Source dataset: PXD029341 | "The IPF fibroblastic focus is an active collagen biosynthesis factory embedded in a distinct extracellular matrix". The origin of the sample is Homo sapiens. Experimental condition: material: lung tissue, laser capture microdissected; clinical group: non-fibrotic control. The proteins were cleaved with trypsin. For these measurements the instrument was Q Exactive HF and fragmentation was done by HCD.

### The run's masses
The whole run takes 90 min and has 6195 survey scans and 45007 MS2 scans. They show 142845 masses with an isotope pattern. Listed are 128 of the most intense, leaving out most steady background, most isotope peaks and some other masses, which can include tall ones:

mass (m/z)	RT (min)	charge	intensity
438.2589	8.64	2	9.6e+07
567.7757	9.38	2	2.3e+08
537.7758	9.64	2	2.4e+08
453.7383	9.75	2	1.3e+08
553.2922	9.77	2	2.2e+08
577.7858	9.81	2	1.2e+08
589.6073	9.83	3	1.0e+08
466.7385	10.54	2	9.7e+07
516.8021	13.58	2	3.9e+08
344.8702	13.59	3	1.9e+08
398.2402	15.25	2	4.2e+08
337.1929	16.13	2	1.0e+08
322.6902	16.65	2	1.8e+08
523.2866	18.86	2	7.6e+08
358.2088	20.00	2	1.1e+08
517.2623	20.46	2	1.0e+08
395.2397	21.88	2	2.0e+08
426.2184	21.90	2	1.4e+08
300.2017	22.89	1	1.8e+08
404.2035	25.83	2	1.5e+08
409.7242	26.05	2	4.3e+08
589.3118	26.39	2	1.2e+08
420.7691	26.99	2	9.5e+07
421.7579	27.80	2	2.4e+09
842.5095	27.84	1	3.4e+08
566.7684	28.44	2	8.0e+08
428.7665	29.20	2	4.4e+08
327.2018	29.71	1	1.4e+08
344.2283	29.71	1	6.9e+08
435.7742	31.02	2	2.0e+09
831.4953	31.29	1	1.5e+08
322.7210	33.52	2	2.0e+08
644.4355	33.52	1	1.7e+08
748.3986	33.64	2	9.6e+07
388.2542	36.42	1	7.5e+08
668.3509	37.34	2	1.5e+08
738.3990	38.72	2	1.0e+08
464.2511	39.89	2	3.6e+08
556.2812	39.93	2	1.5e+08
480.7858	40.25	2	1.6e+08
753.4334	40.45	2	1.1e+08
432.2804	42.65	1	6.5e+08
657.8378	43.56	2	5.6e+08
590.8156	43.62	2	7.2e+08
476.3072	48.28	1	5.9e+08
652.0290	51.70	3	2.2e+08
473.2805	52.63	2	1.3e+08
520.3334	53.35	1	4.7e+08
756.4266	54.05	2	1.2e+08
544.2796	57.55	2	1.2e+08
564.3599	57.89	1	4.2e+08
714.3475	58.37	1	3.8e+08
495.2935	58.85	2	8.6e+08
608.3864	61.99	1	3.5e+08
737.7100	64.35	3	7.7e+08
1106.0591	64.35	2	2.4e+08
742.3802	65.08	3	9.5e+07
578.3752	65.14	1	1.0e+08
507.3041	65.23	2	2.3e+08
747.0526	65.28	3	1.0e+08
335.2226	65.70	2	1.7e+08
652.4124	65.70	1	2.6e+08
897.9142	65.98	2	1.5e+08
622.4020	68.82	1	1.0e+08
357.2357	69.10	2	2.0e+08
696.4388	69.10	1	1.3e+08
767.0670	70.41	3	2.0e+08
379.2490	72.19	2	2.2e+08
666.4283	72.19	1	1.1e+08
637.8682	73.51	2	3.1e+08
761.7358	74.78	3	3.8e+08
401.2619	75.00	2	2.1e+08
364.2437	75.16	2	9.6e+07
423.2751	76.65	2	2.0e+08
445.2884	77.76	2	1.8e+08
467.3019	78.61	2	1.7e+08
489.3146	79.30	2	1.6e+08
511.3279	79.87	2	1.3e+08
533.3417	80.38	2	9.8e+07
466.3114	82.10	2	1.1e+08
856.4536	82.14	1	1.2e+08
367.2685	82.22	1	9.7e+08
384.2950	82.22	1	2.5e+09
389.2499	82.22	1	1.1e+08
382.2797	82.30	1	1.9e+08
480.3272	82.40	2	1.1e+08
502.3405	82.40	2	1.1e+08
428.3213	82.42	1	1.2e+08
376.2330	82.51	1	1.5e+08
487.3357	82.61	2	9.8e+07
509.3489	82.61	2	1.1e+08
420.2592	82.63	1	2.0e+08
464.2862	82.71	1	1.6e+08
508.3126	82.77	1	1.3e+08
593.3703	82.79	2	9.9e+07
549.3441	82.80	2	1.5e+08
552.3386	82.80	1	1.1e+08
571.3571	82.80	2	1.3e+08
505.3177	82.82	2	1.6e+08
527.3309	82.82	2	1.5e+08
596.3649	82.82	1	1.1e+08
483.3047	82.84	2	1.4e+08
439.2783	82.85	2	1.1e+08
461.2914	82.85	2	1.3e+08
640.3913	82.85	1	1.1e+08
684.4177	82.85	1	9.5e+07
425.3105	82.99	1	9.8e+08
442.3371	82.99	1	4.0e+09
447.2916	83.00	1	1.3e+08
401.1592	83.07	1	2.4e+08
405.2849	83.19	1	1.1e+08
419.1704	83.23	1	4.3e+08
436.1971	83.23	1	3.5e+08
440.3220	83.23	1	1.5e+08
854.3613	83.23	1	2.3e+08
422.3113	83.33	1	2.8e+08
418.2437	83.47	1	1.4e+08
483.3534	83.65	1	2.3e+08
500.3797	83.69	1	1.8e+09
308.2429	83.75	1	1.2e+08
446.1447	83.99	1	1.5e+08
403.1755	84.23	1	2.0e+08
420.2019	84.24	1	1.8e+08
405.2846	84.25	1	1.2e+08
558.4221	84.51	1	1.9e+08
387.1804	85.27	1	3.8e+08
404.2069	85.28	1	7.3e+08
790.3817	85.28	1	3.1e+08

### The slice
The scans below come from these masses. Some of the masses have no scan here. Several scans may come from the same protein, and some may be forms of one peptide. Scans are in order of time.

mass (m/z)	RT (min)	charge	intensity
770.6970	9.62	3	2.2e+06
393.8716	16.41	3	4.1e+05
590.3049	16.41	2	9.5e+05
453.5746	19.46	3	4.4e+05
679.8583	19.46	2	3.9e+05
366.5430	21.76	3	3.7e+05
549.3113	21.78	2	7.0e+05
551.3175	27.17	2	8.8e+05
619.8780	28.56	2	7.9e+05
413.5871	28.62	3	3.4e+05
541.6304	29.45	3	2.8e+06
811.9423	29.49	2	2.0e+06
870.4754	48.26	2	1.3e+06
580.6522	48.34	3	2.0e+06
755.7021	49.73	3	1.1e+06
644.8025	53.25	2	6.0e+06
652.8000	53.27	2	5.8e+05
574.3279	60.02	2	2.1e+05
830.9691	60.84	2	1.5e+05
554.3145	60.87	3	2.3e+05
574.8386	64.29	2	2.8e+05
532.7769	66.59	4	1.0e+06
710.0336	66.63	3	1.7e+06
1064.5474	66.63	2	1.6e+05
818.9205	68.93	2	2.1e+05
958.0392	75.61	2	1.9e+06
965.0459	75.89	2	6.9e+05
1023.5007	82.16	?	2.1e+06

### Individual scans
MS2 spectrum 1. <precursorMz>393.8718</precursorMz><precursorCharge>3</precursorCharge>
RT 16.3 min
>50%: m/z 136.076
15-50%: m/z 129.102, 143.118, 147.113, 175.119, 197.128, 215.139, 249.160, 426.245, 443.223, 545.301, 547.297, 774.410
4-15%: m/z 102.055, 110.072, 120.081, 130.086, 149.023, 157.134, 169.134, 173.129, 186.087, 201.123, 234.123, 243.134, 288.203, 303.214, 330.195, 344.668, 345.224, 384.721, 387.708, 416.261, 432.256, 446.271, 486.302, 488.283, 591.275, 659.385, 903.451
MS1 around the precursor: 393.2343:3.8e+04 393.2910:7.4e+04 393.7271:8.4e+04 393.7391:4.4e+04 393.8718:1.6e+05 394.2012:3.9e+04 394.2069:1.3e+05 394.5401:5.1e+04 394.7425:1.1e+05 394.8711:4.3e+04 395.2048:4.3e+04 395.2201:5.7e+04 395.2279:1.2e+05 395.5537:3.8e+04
Peak labels:
- imm E, 102.06
- y1-H2O, 129.10
- y1-NH3, 130.09
- imm Y, 136.08
- y1, 147.11
- a2, 249.16
- y2, 303.21
- y6²⁺, 330.20
- y7²⁺, 387.71
- y3, 432.26
- y8-H2O²⁺, 443.22
- y6, 659.39
- y7, 774.41
- y8, 903.45
Proposed peptides: {"YLEDGGLERK": "high, 99%"}
From: Epoxide hydrolase 1 (EPHX1, P07099)

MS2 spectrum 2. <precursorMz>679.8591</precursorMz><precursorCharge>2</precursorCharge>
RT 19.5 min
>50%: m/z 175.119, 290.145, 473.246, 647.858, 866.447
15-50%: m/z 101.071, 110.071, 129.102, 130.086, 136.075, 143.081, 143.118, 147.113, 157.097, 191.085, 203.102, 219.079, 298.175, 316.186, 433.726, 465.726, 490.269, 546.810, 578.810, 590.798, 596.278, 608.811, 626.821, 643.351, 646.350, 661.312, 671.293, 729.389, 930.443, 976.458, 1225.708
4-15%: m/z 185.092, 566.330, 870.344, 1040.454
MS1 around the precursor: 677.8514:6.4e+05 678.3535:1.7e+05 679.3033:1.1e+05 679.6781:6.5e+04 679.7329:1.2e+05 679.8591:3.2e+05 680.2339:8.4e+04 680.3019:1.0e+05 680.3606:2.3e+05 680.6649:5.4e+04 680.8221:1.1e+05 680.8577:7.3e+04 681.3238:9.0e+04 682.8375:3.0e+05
Peak labels:
- imm H, 110.07
- y1, 175.12
- b2-H2O, 185.09
- b2, 203.10
- y2, 290.15
- b3-H2O, 298.18
- b3, 316.19
- y7-CH4SO²⁺, 433.73
- y7²⁺, 465.73
- y9-CH4SO²⁺, 546.81
- b5, 566.33
- y9²⁺, 578.81
- y5, 646.35
- precursor-CH4SO²⁺, 647.86
- y6-CH4SO, 729.39
- y7-CH4SO, 866.45
- y7, 930.44
Proposed peptides: {"TTLLHM[+15.9949]LKDDR": "high, 99%"}
From: Small COPII coat GTPase SAR1A (SAR1A, Q9NR31) (or a close relative)

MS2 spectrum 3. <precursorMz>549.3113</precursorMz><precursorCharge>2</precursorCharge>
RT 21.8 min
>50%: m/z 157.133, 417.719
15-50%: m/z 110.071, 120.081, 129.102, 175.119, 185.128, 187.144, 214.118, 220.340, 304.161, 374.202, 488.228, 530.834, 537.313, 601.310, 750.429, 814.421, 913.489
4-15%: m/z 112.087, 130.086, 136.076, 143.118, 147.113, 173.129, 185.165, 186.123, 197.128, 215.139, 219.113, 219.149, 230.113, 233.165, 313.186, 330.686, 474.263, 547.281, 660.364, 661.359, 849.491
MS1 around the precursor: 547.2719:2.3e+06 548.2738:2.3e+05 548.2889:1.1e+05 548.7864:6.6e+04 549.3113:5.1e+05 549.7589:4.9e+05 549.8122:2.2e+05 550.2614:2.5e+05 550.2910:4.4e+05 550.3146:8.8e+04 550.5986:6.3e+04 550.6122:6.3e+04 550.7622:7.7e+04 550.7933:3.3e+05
Peak labels:
- imm H, 110.07
- y1-H2O, 129.10
- y1-NH3, 130.09
- y1, 147.11
- a2, 157.13
- b2, 185.13
- VNV internal, 313.19
- y4, 488.23
- y5-CH4SO, 537.31
- y5, 601.31
- y7-CH4SO, 750.43
- y7, 814.42
- y8-CH4SO, 849.49
- y8, 913.49
Proposed peptides: {"AIVNVIGM[+15.9949]HK": "high, 99%"}
From: Splicing factor 3B subunit 1 (SF3B1, O75533)

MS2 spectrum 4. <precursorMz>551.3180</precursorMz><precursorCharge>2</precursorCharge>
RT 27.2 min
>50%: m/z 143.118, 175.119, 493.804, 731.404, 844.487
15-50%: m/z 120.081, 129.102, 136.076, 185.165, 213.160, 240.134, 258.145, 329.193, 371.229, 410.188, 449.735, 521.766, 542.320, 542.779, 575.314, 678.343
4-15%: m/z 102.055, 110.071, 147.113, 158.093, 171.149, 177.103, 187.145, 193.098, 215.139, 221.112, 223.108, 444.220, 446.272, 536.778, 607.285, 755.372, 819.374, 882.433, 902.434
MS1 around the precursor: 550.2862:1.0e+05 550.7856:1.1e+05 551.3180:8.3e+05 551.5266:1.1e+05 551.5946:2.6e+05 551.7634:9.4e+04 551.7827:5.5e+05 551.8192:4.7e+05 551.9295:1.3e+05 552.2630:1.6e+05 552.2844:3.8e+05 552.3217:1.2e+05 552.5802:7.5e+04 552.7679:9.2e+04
Peak labels: none made
Proposed peptides: not identified

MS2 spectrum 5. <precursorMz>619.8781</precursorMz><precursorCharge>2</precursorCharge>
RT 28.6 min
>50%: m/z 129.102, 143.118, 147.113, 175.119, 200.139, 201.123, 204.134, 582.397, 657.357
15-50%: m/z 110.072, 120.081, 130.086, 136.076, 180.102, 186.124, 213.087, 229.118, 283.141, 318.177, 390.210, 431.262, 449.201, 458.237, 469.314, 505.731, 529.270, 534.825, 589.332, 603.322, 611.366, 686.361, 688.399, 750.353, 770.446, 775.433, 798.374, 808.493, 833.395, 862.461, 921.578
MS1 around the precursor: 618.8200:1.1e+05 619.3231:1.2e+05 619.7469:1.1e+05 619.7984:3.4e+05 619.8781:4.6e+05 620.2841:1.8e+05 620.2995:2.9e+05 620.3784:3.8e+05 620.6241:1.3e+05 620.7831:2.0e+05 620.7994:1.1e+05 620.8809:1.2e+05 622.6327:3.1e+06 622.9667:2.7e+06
Peak labels:
- y1-H2O, 129.10
- y1-NH3, 130.09
- a2, 143.12
- y1, 147.11
- y2-H2O, 186.12
- a3, 200.14
- y2, 204.13
- y3, 318.18
- y4, 431.26
- b5, 469.31
- y10²⁺, 534.83
- b6, 582.40
- precursor-NH3²⁺, 611.37
- y6, 657.36
- y7, 770.45
- b8, 808.49
- b9, 921.58
Proposed peptides: {"AVGK[+14.0157]VIPELNGK": "fairly high, 85%"}
From: Glyceraldehyde-3-phosphate dehydrogenase (GAPDH, P04406)

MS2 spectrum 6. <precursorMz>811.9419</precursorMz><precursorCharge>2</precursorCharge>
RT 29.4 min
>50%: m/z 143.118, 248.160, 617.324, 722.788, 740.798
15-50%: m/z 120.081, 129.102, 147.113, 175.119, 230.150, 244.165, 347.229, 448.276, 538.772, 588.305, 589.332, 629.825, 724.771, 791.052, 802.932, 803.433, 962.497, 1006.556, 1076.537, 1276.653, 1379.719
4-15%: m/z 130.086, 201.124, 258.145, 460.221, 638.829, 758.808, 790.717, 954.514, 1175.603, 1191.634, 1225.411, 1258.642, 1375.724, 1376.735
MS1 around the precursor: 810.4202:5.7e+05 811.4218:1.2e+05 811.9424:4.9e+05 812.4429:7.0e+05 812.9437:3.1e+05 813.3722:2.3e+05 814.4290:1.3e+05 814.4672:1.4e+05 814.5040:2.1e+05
Peak labels:
- imm F, 120.08
- y1-H2O, 129.10
- y1-NH3, 130.09
- y1, 147.11
- VT internal, 201.12
- y2-H2O, 230.15
- b2, 244.17
- y2, 248.16
- y3, 347.23
- y4, 448.28
- PTFN internal, 460.22
- b11²⁺, 538.77
- b12²⁺, 588.31
- a7, 589.33
- b7, 617.32
- b13-H2O²⁺, 629.83
- b13²⁺, 638.83
- precursor-H2O²⁺, 802.93
- precursor-NH3²⁺, 803.43
- b10, 962.50
- y9, 1006.56
- b11, 1076.54
- b12, 1175.60
- y12, 1191.63
- b13-H2O, 1258.64
- b13, 1276.65
- b14, 1375.72
- b14 13C, 1376.74
- y14, 1379.72
Proposed peptides: {"TK[+14.0157]STGGAPTFNVTVTK": "fairly high, 90%"}
From: Profilin-1 (PFN1, P07737)

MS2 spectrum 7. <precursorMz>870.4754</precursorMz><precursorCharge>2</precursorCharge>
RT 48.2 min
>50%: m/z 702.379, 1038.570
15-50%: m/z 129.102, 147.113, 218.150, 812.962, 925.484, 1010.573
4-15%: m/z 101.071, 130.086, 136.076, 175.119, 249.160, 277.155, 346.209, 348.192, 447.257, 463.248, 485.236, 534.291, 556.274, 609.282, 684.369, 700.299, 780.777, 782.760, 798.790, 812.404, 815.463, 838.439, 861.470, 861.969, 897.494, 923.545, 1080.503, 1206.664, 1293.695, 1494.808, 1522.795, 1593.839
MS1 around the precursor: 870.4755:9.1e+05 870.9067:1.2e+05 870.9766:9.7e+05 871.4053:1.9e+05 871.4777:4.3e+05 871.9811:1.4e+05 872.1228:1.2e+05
Peak labels:
- imm Q, 101.07
- y1-H2O, 129.10
- y1-NH3, 130.09
- y1, 147.11
- y2, 218.15
- y4, 346.21
- y5, 447.26
- b9²⁺, 463.25
- PASTGA internal, 485.24
- y6, 534.29
- y8-H2O, 684.37
- y8, 702.38
- b8, 812.40
- y17²⁺, 812.96
- y9, 815.46
- precursor-H2O²⁺, 861.47
- precursor-NH3²⁺, 861.97
- a9, 897.49
- b9, 925.48
- a10, 1010.57
- b10, 1038.57
- b12, 1206.66
- b13, 1293.70
- a16, 1494.81
- b16, 1522.80
- b17, 1593.84
Proposed peptides: {"DGRGALQNIIPASTGAAK": "high, 99%"}
From: Glyceraldehyde-3-phosphate dehydrogenase (GAPDH, P04406)

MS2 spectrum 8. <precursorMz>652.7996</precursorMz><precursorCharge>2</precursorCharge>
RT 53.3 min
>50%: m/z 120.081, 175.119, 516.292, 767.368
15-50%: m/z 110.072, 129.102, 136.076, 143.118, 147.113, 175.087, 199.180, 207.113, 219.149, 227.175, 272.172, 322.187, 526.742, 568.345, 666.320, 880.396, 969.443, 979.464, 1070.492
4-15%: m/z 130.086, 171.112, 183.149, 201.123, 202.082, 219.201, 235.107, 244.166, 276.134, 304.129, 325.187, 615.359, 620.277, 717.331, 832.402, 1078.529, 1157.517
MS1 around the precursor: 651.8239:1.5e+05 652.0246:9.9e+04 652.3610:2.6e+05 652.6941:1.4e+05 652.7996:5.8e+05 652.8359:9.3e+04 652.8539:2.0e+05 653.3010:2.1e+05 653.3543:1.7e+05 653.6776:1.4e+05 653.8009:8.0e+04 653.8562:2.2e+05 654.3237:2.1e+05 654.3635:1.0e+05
Peak labels:
- imm F, 120.08
- y1, 175.12
- a2, 207.11
- b2, 235.11
- TW[+15.9949]-CO internal, 276.13
- TW[+15.9949] internal, 304.13
- y2, 322.19
- y8-H2O²⁺, 526.74
- y5, 666.32
- y6, 767.37
- y7, 969.44
- y8, 1070.49
- y9, 1157.52
Proposed peptides: {"FSTW[+15.9949]TNTEFR": "fairly high, 90%"}
From: Epoxide hydrolase 1 (EPHX1, P07099)

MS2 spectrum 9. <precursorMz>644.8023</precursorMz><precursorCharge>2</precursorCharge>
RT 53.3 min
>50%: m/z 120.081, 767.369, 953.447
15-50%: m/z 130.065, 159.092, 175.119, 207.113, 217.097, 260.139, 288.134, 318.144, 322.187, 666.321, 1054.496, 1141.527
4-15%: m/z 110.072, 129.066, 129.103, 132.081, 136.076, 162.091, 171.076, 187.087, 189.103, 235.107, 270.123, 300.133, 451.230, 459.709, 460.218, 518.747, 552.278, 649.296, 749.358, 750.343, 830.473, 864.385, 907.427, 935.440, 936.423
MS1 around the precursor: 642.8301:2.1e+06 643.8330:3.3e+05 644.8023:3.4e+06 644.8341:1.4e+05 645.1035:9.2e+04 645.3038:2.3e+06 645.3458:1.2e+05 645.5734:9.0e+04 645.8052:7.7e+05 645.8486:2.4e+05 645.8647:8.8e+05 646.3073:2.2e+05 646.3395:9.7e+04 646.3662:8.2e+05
Against scan 8, the neutral mass is about 15.99 Da lighter. The peaks in common include that scan's b2, y1, y2, y5 and y6. Moved by the same mass: that scan's y7 to 953.45, y8 to 1054.50, y9 to 1141.53.
Peak labels:
- imm F, 120.08
- imm W, 159.09
- y1, 175.12
- a2, 207.11
- b2-H2O, 217.10
- b2, 235.11
- TW-CO internal, 260.14
- TW-H2O internal, 270.12
- TW internal, 288.13
- b3-H2O, 318.14
- y2, 322.19
- y3, 451.23
- y8-H2O²⁺, 518.75
- y4, 552.28
- y5-NH3, 649.30
- y5, 666.32
- y6-H2O, 749.36
- y6-NH3, 750.34
- y6, 767.37
- y7-H2O, 935.44
- y7-NH3, 936.42
- y7, 953.45
- y8, 1054.50
- y9, 1141.53
Proposed peptides: {"FSTWTNTEFR": "high, 99%"}
From: Epoxide hydrolase 1 (EPHX1, P07099)

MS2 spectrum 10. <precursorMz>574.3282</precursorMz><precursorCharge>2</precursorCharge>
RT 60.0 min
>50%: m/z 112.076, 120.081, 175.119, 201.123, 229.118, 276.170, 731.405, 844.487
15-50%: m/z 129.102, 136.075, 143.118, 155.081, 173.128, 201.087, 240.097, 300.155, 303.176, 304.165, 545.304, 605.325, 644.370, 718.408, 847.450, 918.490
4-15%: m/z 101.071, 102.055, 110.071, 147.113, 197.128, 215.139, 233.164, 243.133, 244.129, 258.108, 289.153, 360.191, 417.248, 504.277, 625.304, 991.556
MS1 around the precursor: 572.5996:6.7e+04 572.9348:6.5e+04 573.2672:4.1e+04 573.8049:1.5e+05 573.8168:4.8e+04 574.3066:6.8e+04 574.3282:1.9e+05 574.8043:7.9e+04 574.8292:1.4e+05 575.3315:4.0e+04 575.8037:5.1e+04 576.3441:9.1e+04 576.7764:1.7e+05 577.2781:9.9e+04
Peak labels:
- imm Q, 101.07
- imm E, 102.06
- imm F, 120.08
- a1, 129.10
- LS-CO internal, 173.13
- LS internal, 201.12
- LE-CO internal, 215.14
- LE internal, 243.13
- b4-NH3²⁺, 244.13
- a2, 276.17
- y2, 303.18
- b2, 304.17
- b3, 417.25
- b4, 504.28
- y4, 545.30
- y5, 644.37
- y6, 731.41
- y7, 844.49
- y8, 991.56
Proposed peptides: {"K[+27.9949]FLSVLERQ": "fairly high, 90%"}
From: Epoxide hydrolase 1 (EPHX1, P07099)

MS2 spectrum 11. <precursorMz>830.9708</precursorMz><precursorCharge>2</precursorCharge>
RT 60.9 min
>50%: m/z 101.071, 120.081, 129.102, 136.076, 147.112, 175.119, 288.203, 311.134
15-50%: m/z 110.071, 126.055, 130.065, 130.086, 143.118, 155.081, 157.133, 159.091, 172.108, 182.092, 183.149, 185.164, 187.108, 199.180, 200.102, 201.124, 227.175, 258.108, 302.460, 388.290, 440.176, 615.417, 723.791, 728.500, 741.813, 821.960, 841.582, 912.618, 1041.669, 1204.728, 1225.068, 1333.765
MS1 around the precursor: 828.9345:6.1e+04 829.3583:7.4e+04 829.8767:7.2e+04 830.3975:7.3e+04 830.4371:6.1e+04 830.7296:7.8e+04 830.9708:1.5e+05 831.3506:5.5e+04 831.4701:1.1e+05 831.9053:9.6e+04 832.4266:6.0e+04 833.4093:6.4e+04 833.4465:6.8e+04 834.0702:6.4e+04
Peak labels:
- a1, 101.07
- y1-H2O, 129.10
- y1-NH3, 130.09
- imm Y, 136.08
- y1, 147.11
- a2, 172.11
- b2-H2O, 182.09
- LL-CO internal, 199.18
- b2, 200.10
- LL internal, 227.18
- QE internal, 258.11
- b3-NH3, 311.13
- y3, 388.29
- b4-NH3, 440.18
- y5, 615.42
- y6, 728.50
- precursor-H2O²⁺, 821.96
- y7, 841.58
- y8, 912.62
- y9, 1041.67
- y10, 1204.73
- y11, 1333.77
Proposed peptides: {"QAQEYEALLNIK[+14.0157]VK": "fairly high, 90%"}
From: Keratin, type I cytoskeletal 18 (KRT18, P05783) (or a close relative)

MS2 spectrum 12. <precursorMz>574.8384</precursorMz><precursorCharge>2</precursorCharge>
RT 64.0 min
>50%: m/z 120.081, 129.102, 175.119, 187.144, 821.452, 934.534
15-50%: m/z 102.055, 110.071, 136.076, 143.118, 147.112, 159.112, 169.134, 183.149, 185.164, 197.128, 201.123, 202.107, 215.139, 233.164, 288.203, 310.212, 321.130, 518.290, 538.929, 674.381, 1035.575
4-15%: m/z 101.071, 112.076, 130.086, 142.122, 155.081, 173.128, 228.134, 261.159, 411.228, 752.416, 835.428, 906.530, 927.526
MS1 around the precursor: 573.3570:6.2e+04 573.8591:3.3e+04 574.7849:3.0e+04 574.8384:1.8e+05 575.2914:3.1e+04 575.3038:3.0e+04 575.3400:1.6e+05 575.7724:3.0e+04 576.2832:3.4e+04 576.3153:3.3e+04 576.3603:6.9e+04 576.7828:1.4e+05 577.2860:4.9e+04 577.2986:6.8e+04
Peak labels:
- imm E, 102.06
- imm F, 120.08
- y1, 175.12
- a2, 187.14
- b2-H2O, 197.13
- b2, 215.14
- IF-CO internal, 233.16
- IF internal, 261.16
- y2, 288.20
- b3-H2O, 310.21
- y6²⁺, 411.23
- y4, 518.29
- y5, 674.38
- y6, 821.45
- y7, 934.53
- y8, 1035.58
Proposed peptides: {"LTIFK[+27.9949]TELR": "fairly high, 90%"}
From: Apolipoprotein B-100 (APOB, P04114)

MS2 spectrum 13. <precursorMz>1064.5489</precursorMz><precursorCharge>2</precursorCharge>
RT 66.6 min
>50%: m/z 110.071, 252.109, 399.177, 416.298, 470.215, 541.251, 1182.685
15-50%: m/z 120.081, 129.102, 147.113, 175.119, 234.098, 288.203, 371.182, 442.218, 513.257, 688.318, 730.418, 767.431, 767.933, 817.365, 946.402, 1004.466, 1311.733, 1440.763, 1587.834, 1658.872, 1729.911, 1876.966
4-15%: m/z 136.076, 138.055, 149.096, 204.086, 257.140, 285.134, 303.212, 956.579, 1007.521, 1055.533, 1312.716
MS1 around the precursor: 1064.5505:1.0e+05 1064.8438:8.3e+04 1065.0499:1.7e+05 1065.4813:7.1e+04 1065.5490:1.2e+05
Peak labels:
- imm H, 110.07
- imm F, 120.08
- y1-H2O, 129.10
- y1, 147.11
- b3-H2O, 234.10
- b3, 252.11
- HF-CO internal, 257.14
- HF internal, 285.13
- y2, 303.21
- a4, 371.18
- b4, 399.18
- y3, 416.30
- a5, 442.22
- b5, 470.22
- a6, 513.26
- b6, 541.25
- b7, 688.32
- y6, 730.42
- b8, 817.37
- b9, 946.40
- y8, 956.58
- y17²⁺, 1007.52
- precursor-H2O²⁺, 1055.53
- y10, 1182.69
- y11, 1311.73
- y12, 1440.76
- y13, 1587.83
- y14, 1658.87
- y15, 1729.91
- y16, 1876.97
Proposed peptides: {"GGHFAAFEEPELLAQDIRK": "high, 99%"}
From: Epoxide hydrolase 1 (EPHX1, P07099)

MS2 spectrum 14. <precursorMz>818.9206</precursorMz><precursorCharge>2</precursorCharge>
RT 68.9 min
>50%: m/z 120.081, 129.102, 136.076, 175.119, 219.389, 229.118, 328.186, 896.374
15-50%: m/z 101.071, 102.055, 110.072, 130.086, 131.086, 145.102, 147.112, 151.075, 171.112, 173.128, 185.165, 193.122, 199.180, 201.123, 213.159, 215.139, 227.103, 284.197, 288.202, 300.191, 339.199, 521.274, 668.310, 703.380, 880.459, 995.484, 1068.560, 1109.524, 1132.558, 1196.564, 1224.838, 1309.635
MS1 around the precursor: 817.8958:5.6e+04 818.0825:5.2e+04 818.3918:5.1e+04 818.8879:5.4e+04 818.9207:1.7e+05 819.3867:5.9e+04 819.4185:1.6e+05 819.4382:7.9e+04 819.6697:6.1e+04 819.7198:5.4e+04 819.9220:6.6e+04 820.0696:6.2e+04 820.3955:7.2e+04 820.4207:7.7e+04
Peak labels:
- y1-H2O, 129.10
- y1-NH3, 130.09
- y1, 147.11
- a2, 201.12
- b2, 229.12
- a3, 300.19
- b3, 328.19
- y4, 521.27
- y5, 668.31
- y6-CH4SO, 703.38
- y7, 880.46
- y8, 995.48
- y9, 1109.52
- y10-CH4SO, 1132.56
- y10, 1196.56
- y11, 1309.64
Proposed peptides: {"LDVLSNDLVM[+15.9949]NM[+15.9949]LK": "high, 99%"}
From: Fructose-1,6-bisphosphatase 1 (FBP1, P09467)

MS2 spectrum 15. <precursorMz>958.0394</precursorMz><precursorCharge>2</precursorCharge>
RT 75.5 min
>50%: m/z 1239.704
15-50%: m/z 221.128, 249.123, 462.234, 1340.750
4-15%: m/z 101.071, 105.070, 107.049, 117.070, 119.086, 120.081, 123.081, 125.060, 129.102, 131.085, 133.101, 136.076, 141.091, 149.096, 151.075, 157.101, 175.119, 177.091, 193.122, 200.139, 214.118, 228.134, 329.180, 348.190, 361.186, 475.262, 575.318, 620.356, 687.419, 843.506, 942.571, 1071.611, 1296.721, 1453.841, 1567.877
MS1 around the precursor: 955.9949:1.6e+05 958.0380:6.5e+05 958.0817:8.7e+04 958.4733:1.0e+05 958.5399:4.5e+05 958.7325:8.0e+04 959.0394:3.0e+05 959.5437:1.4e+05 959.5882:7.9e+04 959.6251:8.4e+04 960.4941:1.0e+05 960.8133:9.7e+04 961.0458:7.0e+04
Peak labels:
- imm F, 120.08
- y1, 175.12
- NI-CO internal, 200.14
- VN internal, 214.12
- a2, 221.13
- NI internal, 228.13
- b2, 249.12
- NIT internal, 329.18
- b3, 348.19
- FVN internal, 361.19
- b4, 462.23
- y4, 475.26
- b5, 575.32
- y12²⁺, 620.36
- y6, 687.42
- y8, 843.51
- y9, 942.57
- y10, 1071.61
- y12, 1239.70
- y13, 1340.75
- y14, 1453.84
- y15, 1567.88
Proposed peptides: {"TFVNITPAEVGVLVGKDR": "high, 99%"}
From: Profilin-1 (PFN1, P07737)

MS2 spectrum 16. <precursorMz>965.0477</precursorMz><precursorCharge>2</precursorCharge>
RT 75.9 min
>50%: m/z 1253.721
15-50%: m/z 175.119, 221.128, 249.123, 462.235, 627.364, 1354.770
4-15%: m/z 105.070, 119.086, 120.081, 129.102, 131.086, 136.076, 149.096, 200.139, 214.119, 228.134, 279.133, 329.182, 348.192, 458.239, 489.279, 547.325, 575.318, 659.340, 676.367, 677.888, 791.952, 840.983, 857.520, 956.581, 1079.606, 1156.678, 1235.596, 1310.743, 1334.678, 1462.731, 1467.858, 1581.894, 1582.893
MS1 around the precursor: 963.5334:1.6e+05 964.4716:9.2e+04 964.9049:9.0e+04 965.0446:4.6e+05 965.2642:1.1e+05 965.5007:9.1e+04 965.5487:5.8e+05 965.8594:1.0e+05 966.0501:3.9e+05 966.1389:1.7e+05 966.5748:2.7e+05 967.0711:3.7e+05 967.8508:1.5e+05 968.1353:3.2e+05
Compared with scan 15, this peptide measures about 14.02 Da heavier. Shared peaks include scan 15's b2, b3, b4, b5 and y1. Shifted by that mass, divided by the ion's charge: that scan's y4 to 489.28, y8 to 857.52, y9 to 956.58, y12 to 1253.72, y12²⁺ to 627.36.
Peak labels:
- imm F, 120.08
- y1, 175.12
- GK[+14.0157] internal, 200.14
- VN internal, 214.12
- a2, 221.13
- NI internal, 228.13
- b2, 249.12
- NIT internal, 329.18
- b3, 348.19
- b4, 462.24
- y4, 489.28
- a5, 547.33
- b5, 575.32
- y12²⁺, 627.36
- b6-NH3, 659.34
- b6, 676.37
- y13²⁺, 677.89
- y16²⁺, 840.98
- y8, 857.52
- y9, 956.58
- y11, 1156.68
- y12, 1253.72
- y13, 1354.77
- y14, 1467.86
- y15, 1581.89
- y15 13C, 1582.89
Proposed peptides: {"TFVNITPAEVGVLVGK[+14.0157]DR": "medium, 75%", "TFVNITPAEVGVLVGKD[+14.0157]R": "very low, 10%"}
The fragments leave the site open.
From: Profilin-1 (PFN1, P07737)

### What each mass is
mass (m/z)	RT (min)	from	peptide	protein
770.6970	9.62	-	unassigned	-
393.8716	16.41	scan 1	YLEDGGLERK	EPHX1
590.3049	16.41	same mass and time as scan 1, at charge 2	YLEDGGLERK	EPHX1
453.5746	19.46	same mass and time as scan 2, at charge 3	TTLLHM[+15.9949]LKDDR	SAR1A (or a close relative)
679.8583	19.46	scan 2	TTLLHM[+15.9949]LKDDR	SAR1A (or a close relative)
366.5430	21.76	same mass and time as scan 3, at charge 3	AIVNVIGM[+15.9949]HK	SF3B1
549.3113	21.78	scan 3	AIVNVIGM[+15.9949]HK	SF3B1
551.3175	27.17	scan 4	unassigned	-
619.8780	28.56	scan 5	AVGK[+14.0157]VIPELNGK	GAPDH
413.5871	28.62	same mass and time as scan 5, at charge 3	AVGK[+14.0157]VIPELNGK	GAPDH
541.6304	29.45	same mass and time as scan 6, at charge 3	TK[+14.0157]STGGAPTFNVTVTK	PFN1
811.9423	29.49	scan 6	TK[+14.0157]STGGAPTFNVTVTK	PFN1
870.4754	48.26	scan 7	DGRGALQNIIPASTGAAK	GAPDH
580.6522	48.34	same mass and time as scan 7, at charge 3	DGRGALQNIIPASTGAAK	GAPDH
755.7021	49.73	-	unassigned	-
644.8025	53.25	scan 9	FSTWTNTEFR	EPHX1
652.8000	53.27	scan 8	FSTW[+15.9949]TNTEFR	EPHX1
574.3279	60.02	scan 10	K[+27.9949]FLSVLERQ	EPHX1
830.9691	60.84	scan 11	QAQEYEALLNIK[+14.0157]VK	KRT18 (or a close relative)
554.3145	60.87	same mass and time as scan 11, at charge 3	QAQEYEALLNIK[+14.0157]VK	KRT18 (or a close relative)
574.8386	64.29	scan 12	LTIFK[+27.9949]TELR	APOB
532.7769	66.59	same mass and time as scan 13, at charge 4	GGHFAAFEEPELLAQDIRK	EPHX1
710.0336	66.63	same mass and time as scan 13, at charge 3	GGHFAAFEEPELLAQDIRK	EPHX1
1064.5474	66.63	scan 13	GGHFAAFEEPELLAQDIRK	EPHX1
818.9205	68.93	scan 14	LDVLSNDLVM[+15.9949]NM[+15.9949]LK	FBP1
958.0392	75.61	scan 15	TFVNITPAEVGVLVGKDR	PFN1
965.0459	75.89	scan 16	TFVNITPAEVGVLVGK[+14.0157]DR (site uncertain)	PFN1
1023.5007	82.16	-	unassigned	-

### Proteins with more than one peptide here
- Scans 1, 8, 9, 10 and 13: 4 peptides of Epoxide hydrolase 1 (EPHX1, P07099). These scans cover residues 329-348 and 429-455 of its 455 residues.
- Scans 5 and 7: 2 peptides of Glyceraldehyde-3-phosphate dehydrogenase (GAPDH, P04406). These scans cover residues 198-227 of its 335 residues.
- Scans 6, 15 and 16: 2 peptides of Profilin-1 (PFN1, P07737). These scans cover residues 39-56 and 90-105 of its 140 residues.